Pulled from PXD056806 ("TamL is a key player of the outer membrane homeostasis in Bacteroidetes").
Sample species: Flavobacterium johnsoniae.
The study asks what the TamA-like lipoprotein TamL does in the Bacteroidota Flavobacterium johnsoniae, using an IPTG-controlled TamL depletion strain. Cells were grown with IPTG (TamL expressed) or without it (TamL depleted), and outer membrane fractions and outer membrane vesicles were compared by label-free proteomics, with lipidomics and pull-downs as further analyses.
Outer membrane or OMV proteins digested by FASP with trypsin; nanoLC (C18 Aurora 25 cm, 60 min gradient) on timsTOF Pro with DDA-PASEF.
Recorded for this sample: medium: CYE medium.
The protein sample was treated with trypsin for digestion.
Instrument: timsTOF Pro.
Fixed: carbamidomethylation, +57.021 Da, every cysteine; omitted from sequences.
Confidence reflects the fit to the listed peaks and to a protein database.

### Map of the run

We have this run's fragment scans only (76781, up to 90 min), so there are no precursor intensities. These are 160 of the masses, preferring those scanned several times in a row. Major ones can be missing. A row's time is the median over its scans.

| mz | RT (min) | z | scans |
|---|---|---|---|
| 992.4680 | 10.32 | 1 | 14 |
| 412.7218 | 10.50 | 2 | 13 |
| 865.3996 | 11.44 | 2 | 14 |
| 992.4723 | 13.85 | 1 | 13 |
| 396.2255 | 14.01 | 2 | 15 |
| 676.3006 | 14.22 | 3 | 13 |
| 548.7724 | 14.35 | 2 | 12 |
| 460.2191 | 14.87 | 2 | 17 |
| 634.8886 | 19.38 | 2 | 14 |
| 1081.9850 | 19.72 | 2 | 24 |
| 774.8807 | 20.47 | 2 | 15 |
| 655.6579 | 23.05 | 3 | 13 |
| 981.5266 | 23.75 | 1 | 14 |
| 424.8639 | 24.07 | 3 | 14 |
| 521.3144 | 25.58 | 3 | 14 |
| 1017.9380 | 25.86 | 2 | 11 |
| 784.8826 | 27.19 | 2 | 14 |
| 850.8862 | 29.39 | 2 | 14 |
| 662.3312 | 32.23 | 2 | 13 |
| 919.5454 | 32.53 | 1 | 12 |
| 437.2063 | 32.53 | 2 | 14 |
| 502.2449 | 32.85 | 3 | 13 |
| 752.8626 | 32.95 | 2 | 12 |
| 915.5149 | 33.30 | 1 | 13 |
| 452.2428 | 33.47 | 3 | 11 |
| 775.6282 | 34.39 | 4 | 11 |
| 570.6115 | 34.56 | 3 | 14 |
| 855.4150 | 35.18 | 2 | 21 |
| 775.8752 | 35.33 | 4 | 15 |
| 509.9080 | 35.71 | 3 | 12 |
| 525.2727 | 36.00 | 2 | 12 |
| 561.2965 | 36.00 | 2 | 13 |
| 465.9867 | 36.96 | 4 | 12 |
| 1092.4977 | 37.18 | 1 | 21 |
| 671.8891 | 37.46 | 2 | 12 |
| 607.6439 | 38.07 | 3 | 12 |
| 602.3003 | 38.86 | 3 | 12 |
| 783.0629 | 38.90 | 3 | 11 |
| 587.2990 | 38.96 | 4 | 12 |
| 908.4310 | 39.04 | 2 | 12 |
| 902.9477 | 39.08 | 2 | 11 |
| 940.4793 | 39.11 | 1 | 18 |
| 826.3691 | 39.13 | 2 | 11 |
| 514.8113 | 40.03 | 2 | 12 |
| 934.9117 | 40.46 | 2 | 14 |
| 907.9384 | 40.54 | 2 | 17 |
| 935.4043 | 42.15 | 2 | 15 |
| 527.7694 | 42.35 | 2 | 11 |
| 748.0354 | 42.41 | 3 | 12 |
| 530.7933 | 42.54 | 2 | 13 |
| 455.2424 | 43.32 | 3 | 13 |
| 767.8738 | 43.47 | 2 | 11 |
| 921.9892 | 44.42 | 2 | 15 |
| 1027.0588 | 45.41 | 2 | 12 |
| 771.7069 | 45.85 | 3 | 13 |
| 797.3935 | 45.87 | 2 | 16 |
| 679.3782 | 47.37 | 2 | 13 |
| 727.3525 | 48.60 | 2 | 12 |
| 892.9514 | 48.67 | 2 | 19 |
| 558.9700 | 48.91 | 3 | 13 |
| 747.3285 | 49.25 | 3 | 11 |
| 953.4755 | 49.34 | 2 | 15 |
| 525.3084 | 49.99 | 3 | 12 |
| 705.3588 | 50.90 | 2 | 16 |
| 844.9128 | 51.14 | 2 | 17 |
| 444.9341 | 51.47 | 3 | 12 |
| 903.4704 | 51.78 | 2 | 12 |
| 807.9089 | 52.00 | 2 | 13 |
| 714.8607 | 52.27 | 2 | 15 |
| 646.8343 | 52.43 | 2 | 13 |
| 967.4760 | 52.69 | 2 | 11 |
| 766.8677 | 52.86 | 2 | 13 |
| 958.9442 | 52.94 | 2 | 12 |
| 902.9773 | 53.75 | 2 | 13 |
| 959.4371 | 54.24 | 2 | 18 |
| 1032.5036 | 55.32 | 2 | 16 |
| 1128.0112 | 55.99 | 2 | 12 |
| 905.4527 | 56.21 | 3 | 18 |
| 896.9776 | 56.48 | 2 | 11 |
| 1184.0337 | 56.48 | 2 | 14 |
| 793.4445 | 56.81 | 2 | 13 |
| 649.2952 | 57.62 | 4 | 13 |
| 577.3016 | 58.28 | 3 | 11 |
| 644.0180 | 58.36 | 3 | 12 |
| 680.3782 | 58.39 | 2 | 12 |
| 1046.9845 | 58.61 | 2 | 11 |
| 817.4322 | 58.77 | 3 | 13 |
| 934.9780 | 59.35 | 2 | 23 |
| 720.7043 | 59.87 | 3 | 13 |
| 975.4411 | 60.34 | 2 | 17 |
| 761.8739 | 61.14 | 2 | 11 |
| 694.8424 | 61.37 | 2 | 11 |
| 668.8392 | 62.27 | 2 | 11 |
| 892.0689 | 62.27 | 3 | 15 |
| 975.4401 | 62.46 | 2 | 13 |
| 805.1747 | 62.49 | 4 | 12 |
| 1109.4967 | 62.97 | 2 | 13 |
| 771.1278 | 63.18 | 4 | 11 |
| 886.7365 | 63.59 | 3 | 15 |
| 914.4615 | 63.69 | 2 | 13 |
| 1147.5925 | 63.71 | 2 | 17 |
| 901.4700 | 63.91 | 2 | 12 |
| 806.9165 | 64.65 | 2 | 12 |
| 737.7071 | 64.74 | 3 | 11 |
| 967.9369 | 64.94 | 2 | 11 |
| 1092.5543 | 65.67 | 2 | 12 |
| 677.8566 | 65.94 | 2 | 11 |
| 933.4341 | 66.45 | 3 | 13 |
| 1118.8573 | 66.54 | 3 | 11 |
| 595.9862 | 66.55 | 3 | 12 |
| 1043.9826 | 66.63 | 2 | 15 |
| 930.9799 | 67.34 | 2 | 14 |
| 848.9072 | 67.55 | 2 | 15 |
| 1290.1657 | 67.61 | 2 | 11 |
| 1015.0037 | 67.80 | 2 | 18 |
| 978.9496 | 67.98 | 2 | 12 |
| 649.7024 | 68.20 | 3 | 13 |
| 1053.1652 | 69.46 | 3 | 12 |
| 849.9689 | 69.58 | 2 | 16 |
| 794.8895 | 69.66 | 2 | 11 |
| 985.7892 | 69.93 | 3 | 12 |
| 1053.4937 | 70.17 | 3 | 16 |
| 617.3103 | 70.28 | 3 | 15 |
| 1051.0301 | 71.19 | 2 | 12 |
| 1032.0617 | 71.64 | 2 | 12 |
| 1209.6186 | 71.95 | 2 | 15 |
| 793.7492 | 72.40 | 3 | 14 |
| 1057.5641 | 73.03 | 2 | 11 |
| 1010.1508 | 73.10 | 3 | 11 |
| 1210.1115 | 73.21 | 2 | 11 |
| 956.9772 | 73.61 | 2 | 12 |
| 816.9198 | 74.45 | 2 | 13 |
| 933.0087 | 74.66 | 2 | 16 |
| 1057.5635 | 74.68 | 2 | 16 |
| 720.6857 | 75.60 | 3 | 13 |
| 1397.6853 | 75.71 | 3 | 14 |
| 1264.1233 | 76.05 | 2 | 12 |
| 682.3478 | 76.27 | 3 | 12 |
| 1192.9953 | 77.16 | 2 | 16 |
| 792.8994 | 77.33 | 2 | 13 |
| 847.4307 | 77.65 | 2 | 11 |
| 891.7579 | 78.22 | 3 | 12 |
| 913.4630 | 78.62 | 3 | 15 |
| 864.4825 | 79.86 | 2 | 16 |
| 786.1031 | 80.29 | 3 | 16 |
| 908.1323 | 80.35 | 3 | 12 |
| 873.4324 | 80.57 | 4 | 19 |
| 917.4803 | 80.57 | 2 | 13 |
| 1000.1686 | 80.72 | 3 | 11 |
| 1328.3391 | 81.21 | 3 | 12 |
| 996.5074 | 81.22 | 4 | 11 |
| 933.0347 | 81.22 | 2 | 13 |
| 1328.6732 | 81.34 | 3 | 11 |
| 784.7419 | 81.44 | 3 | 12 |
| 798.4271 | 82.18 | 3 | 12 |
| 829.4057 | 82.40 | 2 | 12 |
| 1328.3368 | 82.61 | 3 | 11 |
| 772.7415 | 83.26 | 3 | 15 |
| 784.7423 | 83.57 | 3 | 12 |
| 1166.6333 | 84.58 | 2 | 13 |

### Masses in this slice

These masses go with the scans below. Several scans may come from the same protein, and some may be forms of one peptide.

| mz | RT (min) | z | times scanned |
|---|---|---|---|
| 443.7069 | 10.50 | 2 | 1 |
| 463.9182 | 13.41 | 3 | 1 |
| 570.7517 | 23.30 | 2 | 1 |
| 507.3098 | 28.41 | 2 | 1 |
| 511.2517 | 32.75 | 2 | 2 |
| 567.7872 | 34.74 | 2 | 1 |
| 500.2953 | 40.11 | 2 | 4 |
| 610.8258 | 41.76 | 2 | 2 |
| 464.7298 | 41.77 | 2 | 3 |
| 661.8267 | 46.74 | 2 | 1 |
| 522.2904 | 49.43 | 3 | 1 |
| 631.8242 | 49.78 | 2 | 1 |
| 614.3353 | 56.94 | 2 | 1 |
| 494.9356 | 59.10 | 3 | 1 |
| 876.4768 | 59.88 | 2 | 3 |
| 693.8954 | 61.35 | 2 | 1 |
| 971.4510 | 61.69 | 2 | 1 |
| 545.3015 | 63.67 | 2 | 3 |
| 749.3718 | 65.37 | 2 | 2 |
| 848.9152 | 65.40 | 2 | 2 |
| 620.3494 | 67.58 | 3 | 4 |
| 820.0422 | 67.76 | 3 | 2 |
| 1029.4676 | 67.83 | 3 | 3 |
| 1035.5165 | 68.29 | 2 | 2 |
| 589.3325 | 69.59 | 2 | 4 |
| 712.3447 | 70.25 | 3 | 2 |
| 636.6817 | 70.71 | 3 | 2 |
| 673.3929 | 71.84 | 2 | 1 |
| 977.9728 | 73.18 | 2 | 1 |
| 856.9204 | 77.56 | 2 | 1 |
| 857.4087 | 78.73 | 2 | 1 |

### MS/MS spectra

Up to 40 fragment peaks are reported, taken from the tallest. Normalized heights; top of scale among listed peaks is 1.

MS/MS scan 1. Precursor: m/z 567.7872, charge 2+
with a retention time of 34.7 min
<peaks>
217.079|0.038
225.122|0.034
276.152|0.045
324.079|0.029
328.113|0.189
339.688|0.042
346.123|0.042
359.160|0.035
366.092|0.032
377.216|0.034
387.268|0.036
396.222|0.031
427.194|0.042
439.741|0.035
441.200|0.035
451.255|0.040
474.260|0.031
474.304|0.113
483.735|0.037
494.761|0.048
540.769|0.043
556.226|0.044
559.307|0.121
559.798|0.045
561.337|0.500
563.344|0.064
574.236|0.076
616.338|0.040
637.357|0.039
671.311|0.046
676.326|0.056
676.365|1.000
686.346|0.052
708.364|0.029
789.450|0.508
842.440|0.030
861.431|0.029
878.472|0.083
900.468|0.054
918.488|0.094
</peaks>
Best hit: ESELDSSVIR
Certainty: 99%
Source protein: GreA/GreB family elongation factor (Fjoh_2193, A5FHU8)
Annotation:
* 217.079 = b2
* 328.113 = b3-H2O
* 346.123 = b3
* 387.268 = y3
* 441.200 = b4-H2O
* 474.304 = y4
* 494.761 = y9-NH3²⁺
* 556.226 = b5-H2O
* 561.337 = y5
* 574.236 = b5
* 676.365 = y6
* 789.450 = y7
* 900.468 = y8-H2O
* 918.488 = y8

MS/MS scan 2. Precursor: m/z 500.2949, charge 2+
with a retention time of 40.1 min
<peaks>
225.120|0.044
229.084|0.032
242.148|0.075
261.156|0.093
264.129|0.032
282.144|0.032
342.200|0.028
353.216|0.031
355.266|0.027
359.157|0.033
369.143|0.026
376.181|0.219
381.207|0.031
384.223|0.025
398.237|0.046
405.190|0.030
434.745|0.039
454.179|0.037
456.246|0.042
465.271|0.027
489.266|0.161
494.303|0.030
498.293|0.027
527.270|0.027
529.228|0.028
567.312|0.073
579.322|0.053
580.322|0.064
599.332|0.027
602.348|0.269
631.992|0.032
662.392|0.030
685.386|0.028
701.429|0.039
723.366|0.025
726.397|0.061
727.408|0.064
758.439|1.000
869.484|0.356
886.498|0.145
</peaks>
Best hit: LQGVLLDNK
Certainty: 99%
Source protein: 4Fe-4S ferredoxin, iron-sulfur binding domain protein (Fjoh_2539, A5FGW2)
Annotation:
* 225.120 = b2-NH3
* 242.148 = b2
* 261.156 = y2
* 282.144 = b3-NH3
* 342.200 = internal LLD
* 359.157 = y3-NH3
* 376.181 = y3
* 381.207 = b4-NH3
* 398.237 = b4
* 434.745 = y8-H2O²⁺
* 456.246 = internal LLDN
* 489.266 = y4
* 494.303 = b5-NH3
* 602.348 = y5
* 701.429 = y6
* 758.439 = y7
* 869.484 = y8-NH3
* 886.498 = y8

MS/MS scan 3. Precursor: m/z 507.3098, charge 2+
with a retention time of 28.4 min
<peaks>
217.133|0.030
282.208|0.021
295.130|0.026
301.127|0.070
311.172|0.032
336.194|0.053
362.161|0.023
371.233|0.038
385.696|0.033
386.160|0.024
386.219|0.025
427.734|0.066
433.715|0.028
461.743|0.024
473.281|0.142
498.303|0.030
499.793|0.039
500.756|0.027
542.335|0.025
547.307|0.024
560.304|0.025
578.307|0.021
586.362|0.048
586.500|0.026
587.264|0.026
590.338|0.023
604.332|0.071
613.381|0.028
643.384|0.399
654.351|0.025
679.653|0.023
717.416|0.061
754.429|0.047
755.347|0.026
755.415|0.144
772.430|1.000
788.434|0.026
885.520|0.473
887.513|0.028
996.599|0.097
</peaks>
Best hit: KIEGIANIR
Certainty: 99%
Source protein: DNA gyrase subunit A (gyrA, A5FGR8)
Annotation:
* 371.233 = b3
* 473.281 = y4
* 498.303 = parent-H2O²⁺
* 586.362 = y5
* 643.384 = y6
* 754.429 = y7-H2O
* 755.415 = y7-NH3
* 772.430 = y7
* 885.520 = y8

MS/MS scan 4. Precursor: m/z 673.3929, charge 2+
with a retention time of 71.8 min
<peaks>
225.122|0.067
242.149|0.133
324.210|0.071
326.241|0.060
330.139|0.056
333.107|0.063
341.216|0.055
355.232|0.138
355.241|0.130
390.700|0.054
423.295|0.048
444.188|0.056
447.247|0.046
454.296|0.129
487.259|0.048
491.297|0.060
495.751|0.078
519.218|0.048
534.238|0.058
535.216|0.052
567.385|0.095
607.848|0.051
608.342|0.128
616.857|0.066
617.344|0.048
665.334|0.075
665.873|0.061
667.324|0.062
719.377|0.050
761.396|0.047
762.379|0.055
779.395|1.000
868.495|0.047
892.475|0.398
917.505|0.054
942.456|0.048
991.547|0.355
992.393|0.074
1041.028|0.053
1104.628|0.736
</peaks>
Best hit: IQIVLPSYADVK
Certainty: 90%
Source protein: GreA/GreB family elongation factor (Fjoh_2193, A5FHU8)
Annotation:
* 225.122 = b2-NH3
* 242.149 = b2
* 326.241 = internal IVL
* 341.216 = internal QIV
* 355.232 = b3
* 423.295 = internal IVLP
* 454.296 = b4
* 567.385 = b5
* 607.848 = y11-H2O²⁺
* 608.342 = y11-NH3²⁺
* 616.857 = y11²⁺
* 761.396 = y7-H2O
* 762.379 = y7-NH3
* 779.395 = y7
* 892.475 = y8
* 991.547 = y9
* 1104.628 = y10

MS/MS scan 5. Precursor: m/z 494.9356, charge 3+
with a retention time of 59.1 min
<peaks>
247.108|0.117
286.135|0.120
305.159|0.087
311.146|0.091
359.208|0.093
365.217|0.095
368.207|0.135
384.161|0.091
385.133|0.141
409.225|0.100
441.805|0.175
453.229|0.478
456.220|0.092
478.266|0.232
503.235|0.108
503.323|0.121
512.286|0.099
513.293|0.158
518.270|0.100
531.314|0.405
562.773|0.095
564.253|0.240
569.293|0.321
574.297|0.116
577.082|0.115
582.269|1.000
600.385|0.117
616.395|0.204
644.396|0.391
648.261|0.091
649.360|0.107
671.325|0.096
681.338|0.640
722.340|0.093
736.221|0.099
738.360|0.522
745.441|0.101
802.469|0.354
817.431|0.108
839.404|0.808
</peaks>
Best hit: no confident match

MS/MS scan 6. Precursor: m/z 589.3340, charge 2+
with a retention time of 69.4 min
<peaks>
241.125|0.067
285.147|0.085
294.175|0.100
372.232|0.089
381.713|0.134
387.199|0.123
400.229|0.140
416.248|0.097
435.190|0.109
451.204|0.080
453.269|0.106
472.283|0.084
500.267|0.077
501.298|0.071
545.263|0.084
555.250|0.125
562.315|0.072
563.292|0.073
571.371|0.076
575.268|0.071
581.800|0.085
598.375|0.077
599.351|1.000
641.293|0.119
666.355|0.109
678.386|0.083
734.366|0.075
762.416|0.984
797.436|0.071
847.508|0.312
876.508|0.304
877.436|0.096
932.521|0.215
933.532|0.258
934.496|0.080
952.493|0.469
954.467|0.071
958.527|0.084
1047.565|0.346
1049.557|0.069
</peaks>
Best hit: RTEIVYLGNL
Certainty: 99%
Source protein: OmpA/MotB domain protein (Fjoh_2321, A5FHI0)
Annotation:
* 381.713 = b6²⁺
* 387.199 = b3
* 416.248 = y4
* 599.351 = b5
* 678.386 = y6
* 762.416 = b6
* 932.521 = b8

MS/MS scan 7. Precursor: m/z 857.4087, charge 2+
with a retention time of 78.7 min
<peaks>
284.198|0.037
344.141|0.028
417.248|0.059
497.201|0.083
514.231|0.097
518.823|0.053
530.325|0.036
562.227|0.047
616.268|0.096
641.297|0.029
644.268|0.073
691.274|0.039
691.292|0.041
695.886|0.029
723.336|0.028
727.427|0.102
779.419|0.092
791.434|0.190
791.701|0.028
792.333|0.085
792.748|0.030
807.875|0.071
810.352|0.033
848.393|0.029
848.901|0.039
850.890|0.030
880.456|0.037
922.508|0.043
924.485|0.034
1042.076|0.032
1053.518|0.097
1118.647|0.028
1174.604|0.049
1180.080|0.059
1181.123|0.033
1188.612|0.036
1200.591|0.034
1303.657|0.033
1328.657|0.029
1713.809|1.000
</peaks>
Best hit: VN[Deamidated]GNQFMMFNIIER
Certainty: 90%
Could also be: VNGN[Deamidated]QFMMFNIIER (5%)
These differ only in where the modification sits.
Source protein: 4Fe-4S ferredoxin, iron-sulfur binding domain protein (Fjoh_2539, A5FGW2)
Annotation (best match):
* 417.248 = y3
* 497.201 = b5-NH3
* 514.231 = b5
* 530.325 = y4
* 644.268 = b6-NH3
* 791.434 = y6
* 792.333 = b7
* 807.875 = y13²⁺
* 848.393 = parent-H2O²⁺
* 848.901 = parent-NH3²⁺
* 1053.518 = y8
* 1200.591 = y9
* 1328.657 = y10
* 1713.809 = parent

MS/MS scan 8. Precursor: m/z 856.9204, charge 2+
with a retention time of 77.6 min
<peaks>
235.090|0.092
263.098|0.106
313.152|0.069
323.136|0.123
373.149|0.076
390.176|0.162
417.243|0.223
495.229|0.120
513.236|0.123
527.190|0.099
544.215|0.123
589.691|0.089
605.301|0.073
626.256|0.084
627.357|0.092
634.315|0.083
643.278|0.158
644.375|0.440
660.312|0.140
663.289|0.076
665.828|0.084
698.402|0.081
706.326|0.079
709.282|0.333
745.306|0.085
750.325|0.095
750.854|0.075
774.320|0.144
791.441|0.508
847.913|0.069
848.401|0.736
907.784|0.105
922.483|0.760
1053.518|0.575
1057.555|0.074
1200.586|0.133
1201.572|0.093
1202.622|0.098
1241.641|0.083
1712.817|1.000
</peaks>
Against scan 7, the neutral mass is about 0.98 Da lighter. Shared peaks include scan 7's y3, y6, y8 and y9.
Best hit: VNGNQFMMFNIIER
Certainty: 90%
Source protein: 4Fe-4S ferredoxin, iron-sulfur binding domain protein (Fjoh_2539, A5FGW2)
Annotation:
* 390.176 = internal NQF
* 417.243 = y3
* 495.229 = b5-H2O
* 513.236 = b5
* 627.357 = y5-NH3
* 643.278 = b6-NH3
* 644.375 = y5
* 660.312 = b6
* 774.320 = b7-NH3
* 791.441 = y6
* 847.913 = parent-H2O²⁺
* 848.401 = parent-NH3²⁺
* 922.483 = y7
* 1053.518 = y8
* 1200.586 = y9
* 1712.817 = parent

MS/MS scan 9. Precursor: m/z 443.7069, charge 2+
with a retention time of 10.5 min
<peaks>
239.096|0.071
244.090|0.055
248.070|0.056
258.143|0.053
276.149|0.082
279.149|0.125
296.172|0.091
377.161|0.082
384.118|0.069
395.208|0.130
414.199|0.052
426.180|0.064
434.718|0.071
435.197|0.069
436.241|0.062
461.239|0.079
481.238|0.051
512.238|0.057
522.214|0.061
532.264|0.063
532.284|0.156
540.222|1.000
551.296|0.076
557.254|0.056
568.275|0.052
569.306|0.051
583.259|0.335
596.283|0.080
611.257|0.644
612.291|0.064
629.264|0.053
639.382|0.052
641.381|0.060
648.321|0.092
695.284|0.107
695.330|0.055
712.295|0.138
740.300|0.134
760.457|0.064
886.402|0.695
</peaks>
Best hit: unknown

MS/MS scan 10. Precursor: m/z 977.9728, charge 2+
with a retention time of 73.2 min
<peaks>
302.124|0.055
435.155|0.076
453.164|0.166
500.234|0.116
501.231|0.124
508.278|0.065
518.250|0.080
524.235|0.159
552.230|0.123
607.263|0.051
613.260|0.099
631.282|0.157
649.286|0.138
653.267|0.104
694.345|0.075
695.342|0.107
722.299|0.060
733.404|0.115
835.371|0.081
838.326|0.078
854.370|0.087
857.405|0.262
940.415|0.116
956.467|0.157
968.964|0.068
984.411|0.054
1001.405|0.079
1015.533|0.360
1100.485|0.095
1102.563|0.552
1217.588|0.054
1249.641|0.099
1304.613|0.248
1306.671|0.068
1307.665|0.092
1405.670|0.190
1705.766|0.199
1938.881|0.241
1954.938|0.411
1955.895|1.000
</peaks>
Best hit: SIDTTMGFSPANGLVMGTR
Certainty: 90%
Source protein: Acetate kinase (ackA, A5FE24)
Annotation:
* 500.234 = b5-H2O
* 508.278 = y10²⁺
* 518.250 = b5
* 631.282 = b6-H2O
* 649.286 = b6
* 733.404 = y7
* 835.371 = b8-H2O
* 940.415 = b9
* 968.964 = parent-H2O²⁺
* 1015.533 = y10
* 1102.563 = y11
* 1249.641 = y12
* 1306.671 = y13
* 1307.665 = y13 isotope
* 1954.938 = parent
Probable co-eluting peptide: SYSDVTSNFVYDADFVK [z=2] - b4 453.164, b5 552.230, y6 694.345, y7 857.405, y10 1217.588, y11 1304.613, y12 1405.670

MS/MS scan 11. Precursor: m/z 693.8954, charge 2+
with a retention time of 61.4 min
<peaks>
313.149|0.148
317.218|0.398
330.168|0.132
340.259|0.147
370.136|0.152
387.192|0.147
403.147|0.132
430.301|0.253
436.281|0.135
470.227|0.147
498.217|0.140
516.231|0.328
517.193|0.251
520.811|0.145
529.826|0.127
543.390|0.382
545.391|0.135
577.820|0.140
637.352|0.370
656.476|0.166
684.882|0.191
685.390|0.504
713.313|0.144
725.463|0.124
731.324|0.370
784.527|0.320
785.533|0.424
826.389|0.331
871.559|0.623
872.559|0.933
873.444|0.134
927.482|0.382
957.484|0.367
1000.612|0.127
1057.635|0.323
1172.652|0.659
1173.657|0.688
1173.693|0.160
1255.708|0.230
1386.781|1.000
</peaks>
Best hit: LTDGESQIILAVK
Certainty: 99%
Source protein: DNA gyrase subunit A (gyrA, A5FGR8)
Annotation:
* 317.218 = y3
* 330.168 = b3
* 340.259 = internal IIL
* 387.192 = b4
* 403.147 = internal TDGE
* 430.301 = y4
* 436.281 = y8²⁺
* 498.217 = b5-H2O
* 516.231 = b5
* 520.811 = y10-NH3²⁺
* 543.390 = y5
* 577.820 = y11-H2O²⁺
* 637.352 = y12²⁺
* 656.476 = y6
* 684.882 = parent-H2O²⁺
* 685.390 = parent-NH3²⁺
* 713.313 = b7-H2O
* 731.324 = b7
* 784.527 = y7
* 826.389 = b8-H2O
* 871.559 = y8
* 957.484 = b9
* 1000.612 = y9
* 1057.635 = y10
* 1172.652 = y11
* 1173.657 = y11 isotope
* 1255.708 = y12-H2O
* 1386.781 = parent

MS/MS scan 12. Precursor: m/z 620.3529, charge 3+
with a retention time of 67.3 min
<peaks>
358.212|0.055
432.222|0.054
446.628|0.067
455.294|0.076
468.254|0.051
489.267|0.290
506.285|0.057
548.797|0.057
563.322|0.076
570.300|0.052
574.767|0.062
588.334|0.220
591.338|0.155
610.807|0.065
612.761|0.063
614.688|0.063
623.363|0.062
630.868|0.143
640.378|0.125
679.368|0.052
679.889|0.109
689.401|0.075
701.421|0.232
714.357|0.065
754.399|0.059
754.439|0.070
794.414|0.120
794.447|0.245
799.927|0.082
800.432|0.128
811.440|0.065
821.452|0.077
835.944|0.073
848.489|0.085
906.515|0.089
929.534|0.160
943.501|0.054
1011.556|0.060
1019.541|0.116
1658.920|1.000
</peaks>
Best hit: SIANVNKLNGFLVDQVK
Certainty: 99%
Source protein: OmpA/MotB domain protein (Fjoh_2321, A5FHI0)
Annotation:
* 432.222 = internal LNGF
* 455.294 = internal VNKL
* 489.267 = y4
* 506.285 = b10²⁺
* 588.334 = y5
* 591.338 = y16³⁺
* 630.868 = y11²⁺
* 679.368 = y12-NH3²⁺
* 701.421 = y6
* 794.447 = y14²⁺
* 821.452 = y15-NH3²⁺
* 848.489 = y7
* 1011.556 = b10
* 1019.541 = y9
* 1658.920 = y15

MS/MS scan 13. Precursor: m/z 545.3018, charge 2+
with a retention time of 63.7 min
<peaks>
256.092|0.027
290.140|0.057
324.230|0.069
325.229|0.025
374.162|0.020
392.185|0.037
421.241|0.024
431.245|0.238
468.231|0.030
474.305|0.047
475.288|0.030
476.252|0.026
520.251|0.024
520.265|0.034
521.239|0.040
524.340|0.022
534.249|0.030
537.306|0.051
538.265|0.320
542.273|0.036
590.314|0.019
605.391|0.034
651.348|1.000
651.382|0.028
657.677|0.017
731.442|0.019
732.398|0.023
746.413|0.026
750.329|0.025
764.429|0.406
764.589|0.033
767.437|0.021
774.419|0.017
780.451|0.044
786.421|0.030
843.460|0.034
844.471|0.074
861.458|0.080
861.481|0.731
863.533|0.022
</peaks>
Best hit: EVPIIFTDR
Certainty: 99%
Source protein: Dolichol-phosphate mannosyltransferase (SAMN05444388_11176, A0A1M5TCZ8)
Annotation:
* 324.230 = internal PII
* 374.162 = y3-NH3
* 421.241 = b4-H2O
* 431.245 = y7²⁺
* 475.288 = internal IIFT
* 520.251 = y4-H2O
* 521.239 = y4-NH3
* 538.265 = y4
* 651.348 = y5
* 746.413 = y6-H2O
* 764.429 = y6
* 843.460 = y7-H2O
* 861.481 = y7

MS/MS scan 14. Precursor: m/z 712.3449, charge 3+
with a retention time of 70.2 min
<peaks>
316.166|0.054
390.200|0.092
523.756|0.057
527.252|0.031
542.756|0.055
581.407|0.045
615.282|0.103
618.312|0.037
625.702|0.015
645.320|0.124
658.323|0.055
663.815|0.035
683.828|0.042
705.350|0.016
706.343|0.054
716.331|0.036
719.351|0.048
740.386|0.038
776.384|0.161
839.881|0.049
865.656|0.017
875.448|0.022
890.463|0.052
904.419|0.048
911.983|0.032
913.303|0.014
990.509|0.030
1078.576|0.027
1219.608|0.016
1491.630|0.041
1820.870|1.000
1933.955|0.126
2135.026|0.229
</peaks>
Best hit: SNLPDEAFRDTIGTIDEGGK
Certainty: 90%
Source protein: 4Fe-4S ferredoxin, iron-sulfur binding domain protein (Fjoh_2539, A5FGW2)
Annotation:
* 390.200 = y4
* 527.252 = b5
* 615.282 = b11-NH3²⁺
* 618.312 = y6
* 645.320 = y18³⁺
* 706.343 = parent-H2O³⁺
* 719.351 = y7
* 740.386 = y14²⁺
* 776.384 = y8
* 990.509 = y10
* 1820.870 = y17
* 1933.955 = y18
* 2135.026 = parent

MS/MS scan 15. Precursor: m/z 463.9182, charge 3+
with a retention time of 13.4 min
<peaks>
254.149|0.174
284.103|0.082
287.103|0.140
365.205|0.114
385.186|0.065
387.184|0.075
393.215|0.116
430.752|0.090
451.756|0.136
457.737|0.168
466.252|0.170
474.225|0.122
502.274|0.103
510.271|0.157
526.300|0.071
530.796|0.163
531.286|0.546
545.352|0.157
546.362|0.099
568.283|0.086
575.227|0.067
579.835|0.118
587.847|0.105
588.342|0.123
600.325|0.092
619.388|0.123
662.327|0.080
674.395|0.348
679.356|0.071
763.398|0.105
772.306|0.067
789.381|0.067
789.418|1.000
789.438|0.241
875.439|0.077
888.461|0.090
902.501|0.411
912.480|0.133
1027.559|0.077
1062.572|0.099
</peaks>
Best hit: DTIGTIDEGGKRK
Certainty: 99%
Source protein: 4Fe-4S ferredoxin, iron-sulfur binding domain protein (Fjoh_2539, A5FGW2)
Annotation:
* 387.184 = b4
* 451.756 = y8²⁺
* 502.274 = y9²⁺
* 530.796 = y10²⁺
* 545.352 = y5
* 674.395 = y6
* 789.418 = y7
* 902.501 = y8

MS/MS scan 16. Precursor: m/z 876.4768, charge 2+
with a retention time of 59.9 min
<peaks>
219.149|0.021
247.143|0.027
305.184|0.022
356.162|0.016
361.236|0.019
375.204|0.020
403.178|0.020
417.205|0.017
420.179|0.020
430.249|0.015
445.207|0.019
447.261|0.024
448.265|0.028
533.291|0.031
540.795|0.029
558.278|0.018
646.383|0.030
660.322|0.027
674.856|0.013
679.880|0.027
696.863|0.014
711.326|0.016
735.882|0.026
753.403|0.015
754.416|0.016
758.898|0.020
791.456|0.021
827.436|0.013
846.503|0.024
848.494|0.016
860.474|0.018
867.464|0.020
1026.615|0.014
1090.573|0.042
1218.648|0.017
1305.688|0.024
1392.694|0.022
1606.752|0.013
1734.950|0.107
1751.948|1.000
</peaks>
Best hit: VFLSSKEDTVLLDSAK
Certainty: 99%
Source protein: Uncharacterized protein (SAMN05444388_12331, A0A1M5W4S8)
Annotation:
* 219.149 = a2
* 247.143 = b2
* 305.184 = y3
* 403.178 = y4-NH3
* 447.261 = b4
* 533.291 = y5
* 646.383 = y6
* 696.863 = y13²⁺
* 753.403 = y14²⁺
* 758.898 = b14-H2O²⁺
* 846.503 = y8
* 867.464 = parent-H2O²⁺
* 1090.573 = y10
* 1218.648 = y11
* 1305.688 = y12
* 1751.948 = parent

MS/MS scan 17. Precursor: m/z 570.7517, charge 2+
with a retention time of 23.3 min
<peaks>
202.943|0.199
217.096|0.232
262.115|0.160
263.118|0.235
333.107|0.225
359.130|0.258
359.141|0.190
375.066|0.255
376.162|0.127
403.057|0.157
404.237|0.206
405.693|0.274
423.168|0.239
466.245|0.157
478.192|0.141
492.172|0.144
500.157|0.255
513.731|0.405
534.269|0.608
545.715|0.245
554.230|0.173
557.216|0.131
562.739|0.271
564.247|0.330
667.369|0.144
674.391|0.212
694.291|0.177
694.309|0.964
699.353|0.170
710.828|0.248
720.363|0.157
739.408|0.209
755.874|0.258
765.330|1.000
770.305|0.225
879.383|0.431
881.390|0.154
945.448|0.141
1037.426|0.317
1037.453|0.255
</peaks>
Best hit: NFNACMAGAGK
Certainty: 99%
Source protein: 3-oxoacid CoA-transferase subunit A (atoD, Q8KRN8)
Annotation:
* 262.115 = b2
* 359.130 = b3-NH3
* 376.162 = b3
* 513.731 = y10²⁺
* 534.269 = y6
* 694.309 = y7
* 765.330 = y8
* 879.383 = y9

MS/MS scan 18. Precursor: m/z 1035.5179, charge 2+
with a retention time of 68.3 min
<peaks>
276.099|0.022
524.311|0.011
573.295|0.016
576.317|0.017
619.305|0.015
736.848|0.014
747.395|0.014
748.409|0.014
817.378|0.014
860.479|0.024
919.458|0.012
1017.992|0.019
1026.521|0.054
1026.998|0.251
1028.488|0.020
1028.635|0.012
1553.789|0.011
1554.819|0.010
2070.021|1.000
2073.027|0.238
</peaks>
Best hit: QSGMLGLTGYSDLRDIESK
Certainty: 60%
Source protein: Acetate kinase (ackA, A5FE24), if the peptide is right
Annotation:
* 276.099 = internal SGM
* 573.295 = y5-H2O
* 747.395 = y6
* 860.479 = y7
* 919.458 = y17-NH3²⁺
* 1026.521 = parent-H2O²⁺
* 1026.998 = parent-NH3²⁺
* 1553.789 = y14
* 2070.021 = parent

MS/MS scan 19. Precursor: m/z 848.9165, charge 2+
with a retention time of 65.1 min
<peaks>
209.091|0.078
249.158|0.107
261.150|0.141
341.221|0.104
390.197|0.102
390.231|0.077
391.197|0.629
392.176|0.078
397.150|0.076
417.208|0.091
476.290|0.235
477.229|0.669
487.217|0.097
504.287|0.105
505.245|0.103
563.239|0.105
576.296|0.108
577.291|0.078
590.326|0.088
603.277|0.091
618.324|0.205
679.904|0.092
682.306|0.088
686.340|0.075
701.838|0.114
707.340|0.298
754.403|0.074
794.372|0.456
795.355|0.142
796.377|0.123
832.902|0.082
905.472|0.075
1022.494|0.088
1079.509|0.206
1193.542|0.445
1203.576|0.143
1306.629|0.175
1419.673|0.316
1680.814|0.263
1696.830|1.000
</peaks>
Best hit: YLNLNGDISMVSENK
Certainty: 99%
Source protein: OmpA/MotB domain protein (Fjoh_2321, A5FHI0)
Annotation:
* 249.158 = a2
* 390.197 = y3
* 391.197 = b3
* 476.290 = a4
* 477.229 = y4
* 504.287 = b4
* 576.296 = y5
* 590.326 = a5
* 618.324 = b5
* 701.838 = y13-H2O²⁺
* 707.340 = y6
* 794.372 = y7
* 1022.494 = y9
* 1079.509 = y10
* 1193.542 = y11
* 1203.576 = b11-NH3
* 1306.629 = y12
* 1696.830 = parent

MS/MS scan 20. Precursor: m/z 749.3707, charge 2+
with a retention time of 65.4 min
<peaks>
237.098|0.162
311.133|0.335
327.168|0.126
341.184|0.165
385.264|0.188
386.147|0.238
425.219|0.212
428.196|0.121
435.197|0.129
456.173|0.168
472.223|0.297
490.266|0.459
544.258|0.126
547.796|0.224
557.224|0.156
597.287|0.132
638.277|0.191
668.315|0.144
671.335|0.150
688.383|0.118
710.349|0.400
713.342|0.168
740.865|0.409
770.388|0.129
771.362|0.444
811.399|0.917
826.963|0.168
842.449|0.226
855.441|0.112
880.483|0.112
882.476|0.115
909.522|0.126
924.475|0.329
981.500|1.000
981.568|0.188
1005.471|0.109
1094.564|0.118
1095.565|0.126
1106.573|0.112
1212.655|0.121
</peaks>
Best hit: QSGMLGLTGYSDLR
Certainty: 90%
Source protein: Acetate kinase (ackA, A5FE24)
Annotation:
* 386.147 = b4-H2O
* 490.266 = y4
* 547.796 = y10²⁺
* 710.349 = y6
* 740.865 = parent-NH3²⁺
* 770.388 = b8-H2O
* 771.362 = b8-NH3
* 811.399 = y7
* 924.475 = y8
* 981.500 = y9
* 1094.564 = y10
* 1095.565 = y10 isotope

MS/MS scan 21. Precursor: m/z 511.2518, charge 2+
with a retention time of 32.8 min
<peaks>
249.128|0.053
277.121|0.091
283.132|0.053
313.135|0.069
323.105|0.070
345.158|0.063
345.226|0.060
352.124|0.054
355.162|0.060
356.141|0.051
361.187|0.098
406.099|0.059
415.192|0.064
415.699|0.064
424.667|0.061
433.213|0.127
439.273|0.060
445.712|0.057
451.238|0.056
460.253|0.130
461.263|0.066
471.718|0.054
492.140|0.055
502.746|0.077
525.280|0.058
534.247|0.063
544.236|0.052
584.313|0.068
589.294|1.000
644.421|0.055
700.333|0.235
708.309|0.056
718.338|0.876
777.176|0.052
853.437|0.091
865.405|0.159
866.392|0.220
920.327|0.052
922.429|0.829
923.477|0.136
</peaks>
Best hit: VGFEEVEGR
Certainty: 99%
Source protein: DNA gyrase subunit A (gyrA, A5FGR8)
Annotation:
* 277.121 = internal FE
* 361.187 = y3
* 415.192 = b4-H2O
* 433.213 = b4
* 460.253 = y4
* 502.746 = parent-NH3²⁺
* 544.236 = b5-H2O
* 589.294 = y5
* 700.333 = y6-H2O
* 718.338 = y6
* 865.405 = y7
* 922.429 = y8

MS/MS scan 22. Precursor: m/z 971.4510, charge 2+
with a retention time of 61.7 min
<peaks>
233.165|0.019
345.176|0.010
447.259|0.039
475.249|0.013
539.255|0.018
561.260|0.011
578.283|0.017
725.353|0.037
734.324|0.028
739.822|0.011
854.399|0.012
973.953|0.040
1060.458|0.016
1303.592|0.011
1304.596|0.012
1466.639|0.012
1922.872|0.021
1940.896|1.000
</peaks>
Best hit: LFDVYKDGYDFDTQSK isolated at M+1
Certainty: 90%
Source protein: OmpA/MotB domain protein (Fjoh_2321, A5FHI0)
Annotation:
* 233.165 = a2
* 345.176 = y3-NH3
* 447.259 = a4
* 475.249 = b4
* 561.260 = y5-NH3
* 578.283 = y5
* 725.353 = y6
* 739.822 = b12²⁺
* 1060.458 = y9
* 1303.592 = y11
* 1304.596 = y11 isotope
* 1466.639 = y12
* 1940.896 = parent

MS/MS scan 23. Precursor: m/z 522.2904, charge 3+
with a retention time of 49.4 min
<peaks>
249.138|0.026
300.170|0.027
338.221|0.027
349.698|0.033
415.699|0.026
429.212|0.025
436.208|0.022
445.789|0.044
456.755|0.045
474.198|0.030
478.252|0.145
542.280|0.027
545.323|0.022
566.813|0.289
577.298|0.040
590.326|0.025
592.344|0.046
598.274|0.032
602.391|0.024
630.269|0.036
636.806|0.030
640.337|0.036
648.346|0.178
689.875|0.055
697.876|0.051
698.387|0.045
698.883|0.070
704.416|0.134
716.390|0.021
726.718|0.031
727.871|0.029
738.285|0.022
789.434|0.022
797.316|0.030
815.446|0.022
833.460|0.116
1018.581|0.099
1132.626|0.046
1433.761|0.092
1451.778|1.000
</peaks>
Best hit: IGVYNGKELLETTK
Certainty: 99%
Source protein: 4Fe-4S ferredoxin, iron-sulfur binding domain protein (Fjoh_2539, A5FGW2)
Annotation:
* 429.212 = internal NGKE
* 478.252 = y4
* 566.813 = y10²⁺
* 648.346 = y11²⁺
* 697.876 = y12²⁺
* 704.416 = y6
* 815.446 = y7-H2O
* 833.460 = y7
* 1018.581 = y9
* 1132.626 = y10
* 1433.761 = y13-H2O
* 1451.778 = y13

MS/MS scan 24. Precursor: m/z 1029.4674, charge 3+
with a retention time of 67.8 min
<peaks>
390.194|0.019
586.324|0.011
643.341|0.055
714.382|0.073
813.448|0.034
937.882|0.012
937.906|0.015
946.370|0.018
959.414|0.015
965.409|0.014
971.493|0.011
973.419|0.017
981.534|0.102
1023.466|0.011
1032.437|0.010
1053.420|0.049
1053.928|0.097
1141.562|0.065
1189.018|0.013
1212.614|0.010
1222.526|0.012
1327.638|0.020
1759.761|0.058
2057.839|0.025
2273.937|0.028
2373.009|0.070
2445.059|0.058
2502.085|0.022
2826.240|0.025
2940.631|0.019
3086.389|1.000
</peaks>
Best hit: GCPWKDSDGDSLLDNVDACPAVAGPVENK
Certainty: 90%
Source protein: OmpA/MotB domain protein (Fjoh_2321, A5FHI0)
Annotation:
* 390.194 = y3
* 586.324 = y5
* 643.341 = y6
* 714.382 = y7
* 813.448 = y8
* 937.906 = b17²⁺
* 946.370 = b8
* 973.419 = b18²⁺
* 981.534 = y10
* 1023.466 = parent-H2O³⁺
* 1053.420 = b19²⁺
* 1053.928 = b19²⁺ isotope
* 1141.562 = y11
* 1212.614 = y12
* 1222.526 = b23²⁺
* 1327.638 = y13
* 1759.761 = b16
* 2273.937 = b21
* 2373.009 = b22
* 2826.240 = b27
* 3086.389 = parent

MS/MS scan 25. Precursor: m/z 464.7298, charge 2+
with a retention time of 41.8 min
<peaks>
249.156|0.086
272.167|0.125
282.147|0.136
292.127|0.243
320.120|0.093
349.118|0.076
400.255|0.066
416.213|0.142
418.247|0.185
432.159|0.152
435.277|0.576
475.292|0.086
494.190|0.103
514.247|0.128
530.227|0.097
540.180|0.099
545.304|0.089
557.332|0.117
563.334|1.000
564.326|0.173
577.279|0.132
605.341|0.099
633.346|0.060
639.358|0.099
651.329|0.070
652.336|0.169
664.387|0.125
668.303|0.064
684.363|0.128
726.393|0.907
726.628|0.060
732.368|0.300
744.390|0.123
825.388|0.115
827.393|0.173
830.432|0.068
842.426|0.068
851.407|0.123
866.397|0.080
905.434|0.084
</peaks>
Best hit: SDYQFLR
Certainty: 95%
Source protein: GreA/GreB family elongation factor (Fjoh_2193, A5FHU8)
Annotation:
* 292.127 = internal YQ
* 418.247 = y3-NH3
* 435.277 = y3
* 494.190 = b4
* 563.334 = y4
* 726.393 = y5

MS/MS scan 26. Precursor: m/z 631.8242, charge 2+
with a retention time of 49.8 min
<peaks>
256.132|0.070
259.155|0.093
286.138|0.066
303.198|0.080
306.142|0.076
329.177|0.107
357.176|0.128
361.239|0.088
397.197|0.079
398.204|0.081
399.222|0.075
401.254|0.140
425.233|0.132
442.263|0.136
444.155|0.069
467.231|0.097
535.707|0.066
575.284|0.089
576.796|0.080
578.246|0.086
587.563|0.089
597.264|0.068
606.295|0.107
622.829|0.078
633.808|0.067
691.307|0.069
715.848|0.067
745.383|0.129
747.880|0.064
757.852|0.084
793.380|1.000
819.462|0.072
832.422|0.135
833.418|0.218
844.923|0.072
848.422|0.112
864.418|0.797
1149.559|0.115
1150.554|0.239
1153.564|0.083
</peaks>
Best hit: not identified

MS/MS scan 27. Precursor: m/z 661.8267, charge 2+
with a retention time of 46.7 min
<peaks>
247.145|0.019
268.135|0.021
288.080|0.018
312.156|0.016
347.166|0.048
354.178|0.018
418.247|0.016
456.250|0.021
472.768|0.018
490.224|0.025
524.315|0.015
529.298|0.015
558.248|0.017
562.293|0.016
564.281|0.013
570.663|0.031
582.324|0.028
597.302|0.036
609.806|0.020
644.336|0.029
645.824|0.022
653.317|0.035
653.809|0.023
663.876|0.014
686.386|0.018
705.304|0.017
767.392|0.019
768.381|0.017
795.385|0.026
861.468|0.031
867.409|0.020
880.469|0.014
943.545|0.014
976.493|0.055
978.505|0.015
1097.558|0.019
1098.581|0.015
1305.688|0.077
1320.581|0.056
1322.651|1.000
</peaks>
Best hit: RIEYWIDGDR
Certainty: 90%
Source protein: 4Fe-4S ferredoxin, iron-sulfur binding domain protein (Fjoh_2539, A5FGW2)
Annotation:
* 347.166 = y3
* 558.248 = y5-NH3
* 562.293 = b4
* 653.317 = parent-NH3²⁺
* 861.468 = b6
* 976.493 = b7
* 1322.651 = parent

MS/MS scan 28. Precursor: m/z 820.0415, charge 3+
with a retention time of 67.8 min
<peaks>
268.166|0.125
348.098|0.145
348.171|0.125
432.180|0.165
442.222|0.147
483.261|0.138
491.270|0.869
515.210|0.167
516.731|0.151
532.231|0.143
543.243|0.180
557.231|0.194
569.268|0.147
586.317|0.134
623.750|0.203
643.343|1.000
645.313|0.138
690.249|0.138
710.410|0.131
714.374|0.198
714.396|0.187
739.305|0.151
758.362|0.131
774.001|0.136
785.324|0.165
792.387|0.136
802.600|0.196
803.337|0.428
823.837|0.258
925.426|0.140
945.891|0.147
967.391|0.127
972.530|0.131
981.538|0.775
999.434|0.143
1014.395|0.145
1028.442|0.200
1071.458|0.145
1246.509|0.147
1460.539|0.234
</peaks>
Relative to scan 24, the neutral mass is about 628.28 Da lighter. Recurring here: scan 24's y5, y6, y7 and y10.
Best hit: DSDGDSLLDNVDACPAVAGPVENK
Certainty: 90%
Source protein: OmpA/MotB domain protein (Fjoh_2321, A5FHI0)
Annotation:
* 268.166 = internal PAV
* 491.270 = y10²⁺
* 586.317 = y5
* 643.343 = y6
* 690.249 = b7
* 714.374 = y7
* 785.324 = b8-H2O
* 803.337 = b8
* 981.538 = y10
* 1014.395 = b10-H2O
* 1246.509 = b12
* 1460.539 = b14-NH3

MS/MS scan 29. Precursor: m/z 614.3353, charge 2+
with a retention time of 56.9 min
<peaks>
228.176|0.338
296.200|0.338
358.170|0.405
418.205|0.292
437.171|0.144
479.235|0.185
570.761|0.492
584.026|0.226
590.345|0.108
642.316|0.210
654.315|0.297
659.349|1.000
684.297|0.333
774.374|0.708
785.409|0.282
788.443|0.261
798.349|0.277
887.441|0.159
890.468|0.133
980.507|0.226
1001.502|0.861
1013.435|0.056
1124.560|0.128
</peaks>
Best hit: LLNIDQLNER
Certainty: 99%
Source protein: Redoxin (BKM63_20080, A0A1J7C3G7)
Annotation:
* 418.205 = y3
* 642.316 = y5-NH3
* 659.349 = y5
* 774.374 = y6
* 1001.502 = y8

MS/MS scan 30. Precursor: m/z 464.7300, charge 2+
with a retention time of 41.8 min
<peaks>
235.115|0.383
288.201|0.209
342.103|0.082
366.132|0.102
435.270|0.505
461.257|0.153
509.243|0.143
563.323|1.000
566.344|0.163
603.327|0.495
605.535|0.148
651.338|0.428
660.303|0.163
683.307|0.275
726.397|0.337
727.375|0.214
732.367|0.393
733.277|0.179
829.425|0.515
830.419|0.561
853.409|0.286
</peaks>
Same precursor as scan 25 and at about the same time. Recurring here: scan 25's y3, y4 and y5.
Best hit: SDYQFLR
Certainty: 99%
Source protein: GreA/GreB family elongation factor (Fjoh_2193, A5FHU8)
Annotation:
* 288.201 = y2
* 366.132 = b3
* 435.270 = y3
* 563.323 = y4
* 726.397 = y5

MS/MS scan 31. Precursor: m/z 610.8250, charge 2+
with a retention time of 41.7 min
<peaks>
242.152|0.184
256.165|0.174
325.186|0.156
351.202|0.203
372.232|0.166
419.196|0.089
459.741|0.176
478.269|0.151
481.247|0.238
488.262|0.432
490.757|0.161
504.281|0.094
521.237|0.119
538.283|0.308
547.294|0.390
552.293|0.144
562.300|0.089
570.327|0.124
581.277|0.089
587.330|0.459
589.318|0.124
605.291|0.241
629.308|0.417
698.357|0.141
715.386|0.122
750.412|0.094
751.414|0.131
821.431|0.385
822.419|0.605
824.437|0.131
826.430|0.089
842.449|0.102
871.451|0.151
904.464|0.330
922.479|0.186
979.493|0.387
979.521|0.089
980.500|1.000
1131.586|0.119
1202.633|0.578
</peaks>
Best hit: AGLGTAYVHGFK
Certainty: 99%
Source protein: Dolichol-phosphate mannosyltransferase (SAMN05444388_11176, A0A1M5TCZ8)
Annotation:
* 242.152 = b3
* 351.202 = y3
* 481.247 = y9-H2O²⁺
* 488.262 = y4
* 538.283 = y10-NH3²⁺
* 587.330 = y5
* 821.431 = y7
* 904.464 = y8-H2O
* 922.479 = y8
* 979.493 = y9
* 1131.586 = y11-H2O

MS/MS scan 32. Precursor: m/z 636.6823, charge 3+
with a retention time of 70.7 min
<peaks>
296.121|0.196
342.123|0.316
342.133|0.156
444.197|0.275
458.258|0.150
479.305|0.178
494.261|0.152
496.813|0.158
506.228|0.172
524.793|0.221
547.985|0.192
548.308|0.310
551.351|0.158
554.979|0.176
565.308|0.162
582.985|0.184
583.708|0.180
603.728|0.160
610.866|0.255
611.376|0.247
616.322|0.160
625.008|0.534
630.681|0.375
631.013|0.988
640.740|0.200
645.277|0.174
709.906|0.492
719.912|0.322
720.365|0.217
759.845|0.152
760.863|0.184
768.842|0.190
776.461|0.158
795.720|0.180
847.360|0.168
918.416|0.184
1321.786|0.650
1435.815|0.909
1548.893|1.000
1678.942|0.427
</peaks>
Best hit: ETELNTLDKLEAYIKK
Certainty: 90%
Source protein: DUF4861 domain-containing protein (Fjoh_3122, A5FF84)
Annotation:
* 342.133 = b3-H2O
* 458.258 = internal TLDK
* 496.813 = y8²⁺
* 551.351 = y4
* 610.866 = y10²⁺
* 630.681 = parent-H2O³⁺
* 631.013 = parent-NH3³⁺
* 709.906 = y12-NH3²⁺
* 760.863 = b13²⁺
* 1321.786 = y11
* 1435.815 = y12
* 1548.893 = y13

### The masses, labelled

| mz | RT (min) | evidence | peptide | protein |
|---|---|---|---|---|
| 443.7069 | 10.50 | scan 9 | unknown | - |
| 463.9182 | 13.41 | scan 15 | DTIGTIDEGGKRK | 4Fe-4S ferredoxin, iron-sulfur binding domain protein (A5FGW2) |
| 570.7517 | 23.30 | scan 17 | NFNACMAGAGK | atoD |
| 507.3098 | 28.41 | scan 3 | KIEGIANIR | gyrA |
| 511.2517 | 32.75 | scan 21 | VGFEEVEGR | gyrA |
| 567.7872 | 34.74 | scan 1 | ESELDSSVIR | GreA/GreB family elongation factor (A5FHU8) |
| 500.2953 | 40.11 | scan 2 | LQGVLLDNK | 4Fe-4S ferredoxin, iron-sulfur binding domain protein (A5FGW2) |
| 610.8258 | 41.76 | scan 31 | AGLGTAYVHGFK | Dolichol-phosphate mannosyltransferase (A0A1M5TCZ8) |
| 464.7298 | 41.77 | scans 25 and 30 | SDYQFLR | GreA/GreB family elongation factor (A5FHU8) |
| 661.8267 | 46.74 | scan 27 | RIEYWIDGDR | 4Fe-4S ferredoxin, iron-sulfur binding domain protein (A5FGW2) |
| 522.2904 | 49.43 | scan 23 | IGVYNGKELLETTK | 4Fe-4S ferredoxin, iron-sulfur binding domain protein (A5FGW2) |
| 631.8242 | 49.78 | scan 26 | unknown | - |
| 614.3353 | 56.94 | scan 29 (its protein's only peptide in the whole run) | LLNIDQLNER | Redoxin (A0A1J7C3G7) (rests on one peptide) |
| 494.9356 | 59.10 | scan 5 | unknown | - |
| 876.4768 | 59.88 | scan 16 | VFLSSKEDTVLLDSAK | Uncharacterized protein (A0A1M5W4S8) |
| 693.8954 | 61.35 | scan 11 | LTDGESQIILAVK | gyrA |
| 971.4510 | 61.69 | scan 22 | LFDVYKDGYDFDTQSK isolated at M+1 | OmpA/MotB domain protein (A5FHI0) |
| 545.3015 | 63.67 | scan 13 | EVPIIFTDR | Dolichol-phosphate mannosyltransferase (A0A1M5TCZ8) |
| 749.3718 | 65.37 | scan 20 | QSGMLGLTGYSDLR | ackA |
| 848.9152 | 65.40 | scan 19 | YLNLNGDISMVSENK | OmpA/MotB domain protein (A5FHI0) |
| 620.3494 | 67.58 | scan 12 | SIANVNKLNGFLVDQVK | OmpA/MotB domain protein (A5FHI0) |
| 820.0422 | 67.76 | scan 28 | DSDGDSLLDNVDACPAVAGPVENK | OmpA/MotB domain protein (A5FHI0) |
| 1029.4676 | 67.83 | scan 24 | GCPWKDSDGDSLLDNVDACPAVAGPVENK | OmpA/MotB domain protein (A5FHI0) |
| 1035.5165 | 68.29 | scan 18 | QSGMLGLTGYSDLRDIESK (uncertain) | ackA, if the peptide is right |
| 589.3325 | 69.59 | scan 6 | RTEIVYLGNL | OmpA/MotB domain protein (A5FHI0) |
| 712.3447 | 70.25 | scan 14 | SNLPDEAFRDTIGTIDEGGK | 4Fe-4S ferredoxin, iron-sulfur binding domain protein (A5FGW2) |
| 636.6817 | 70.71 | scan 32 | ETELNTLDKLEAYIKK | DUF4861 domain-containing protein (A5FF84) |
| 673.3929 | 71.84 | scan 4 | IQIVLPSYADVK | GreA/GreB family elongation factor (A5FHU8) |
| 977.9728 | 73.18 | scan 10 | SIDTTMGFSPANGLVMGTR | ackA |
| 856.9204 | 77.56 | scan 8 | VNGNQFMMFNIIER | 4Fe-4S ferredoxin, iron-sulfur binding domain protein (A5FGW2) |
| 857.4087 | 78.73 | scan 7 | VN[Deamidated]GNQFMMFNIIER (site uncertain) | 4Fe-4S ferredoxin, iron-sulfur binding domain protein (A5FGW2) |

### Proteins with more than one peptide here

- Scans 1, 4, 25 and 30: 3 peptides of GreA/GreB family elongation factor (Fjoh_2193, A5FHU8). These scans cover residues 10-16, 46-55 and 73-84 of its 132 residues.
- Scans 2, 7, 8, 14, 15, 23 and 27: 6 peptides of 4Fe-4S ferredoxin, iron-sulfur binding domain protein (Fjoh_2539, A5FGW2). These scans cover residues 2-23, 57-70, 126-135, 228-236 and 449-462 of its 472 residues.
- Scans 3, 11 and 21: 3 peptides of DNA gyrase subunit A (gyrA, A5FGR8). These scans cover residues 245-253, 282-290 and 655-667 of its 879 residues.
- Scans 6, 12, 19, 22, 24 and 28: 6 peptides of OmpA/MotB domain protein (Fjoh_2321, A5FHI0). These scans cover residues 70-85, 123-139, 362-376, 511-539 and 718-727 of its 727 residues.
- Scans 10 and 20: 2 peptides of Acetate kinase (ackA, A5FE24). These scans cover residues 219-237 and 267-280 of its 394 residues. Scan 18 may belong here too.
- Scans 13 and 31: 2 peptides of Dolichol-phosphate mannosyltransferase (SAMN05444388_11176, A0A1M5TCZ8). These scans cover residues 68-79 and 202-210 of its 241 residues.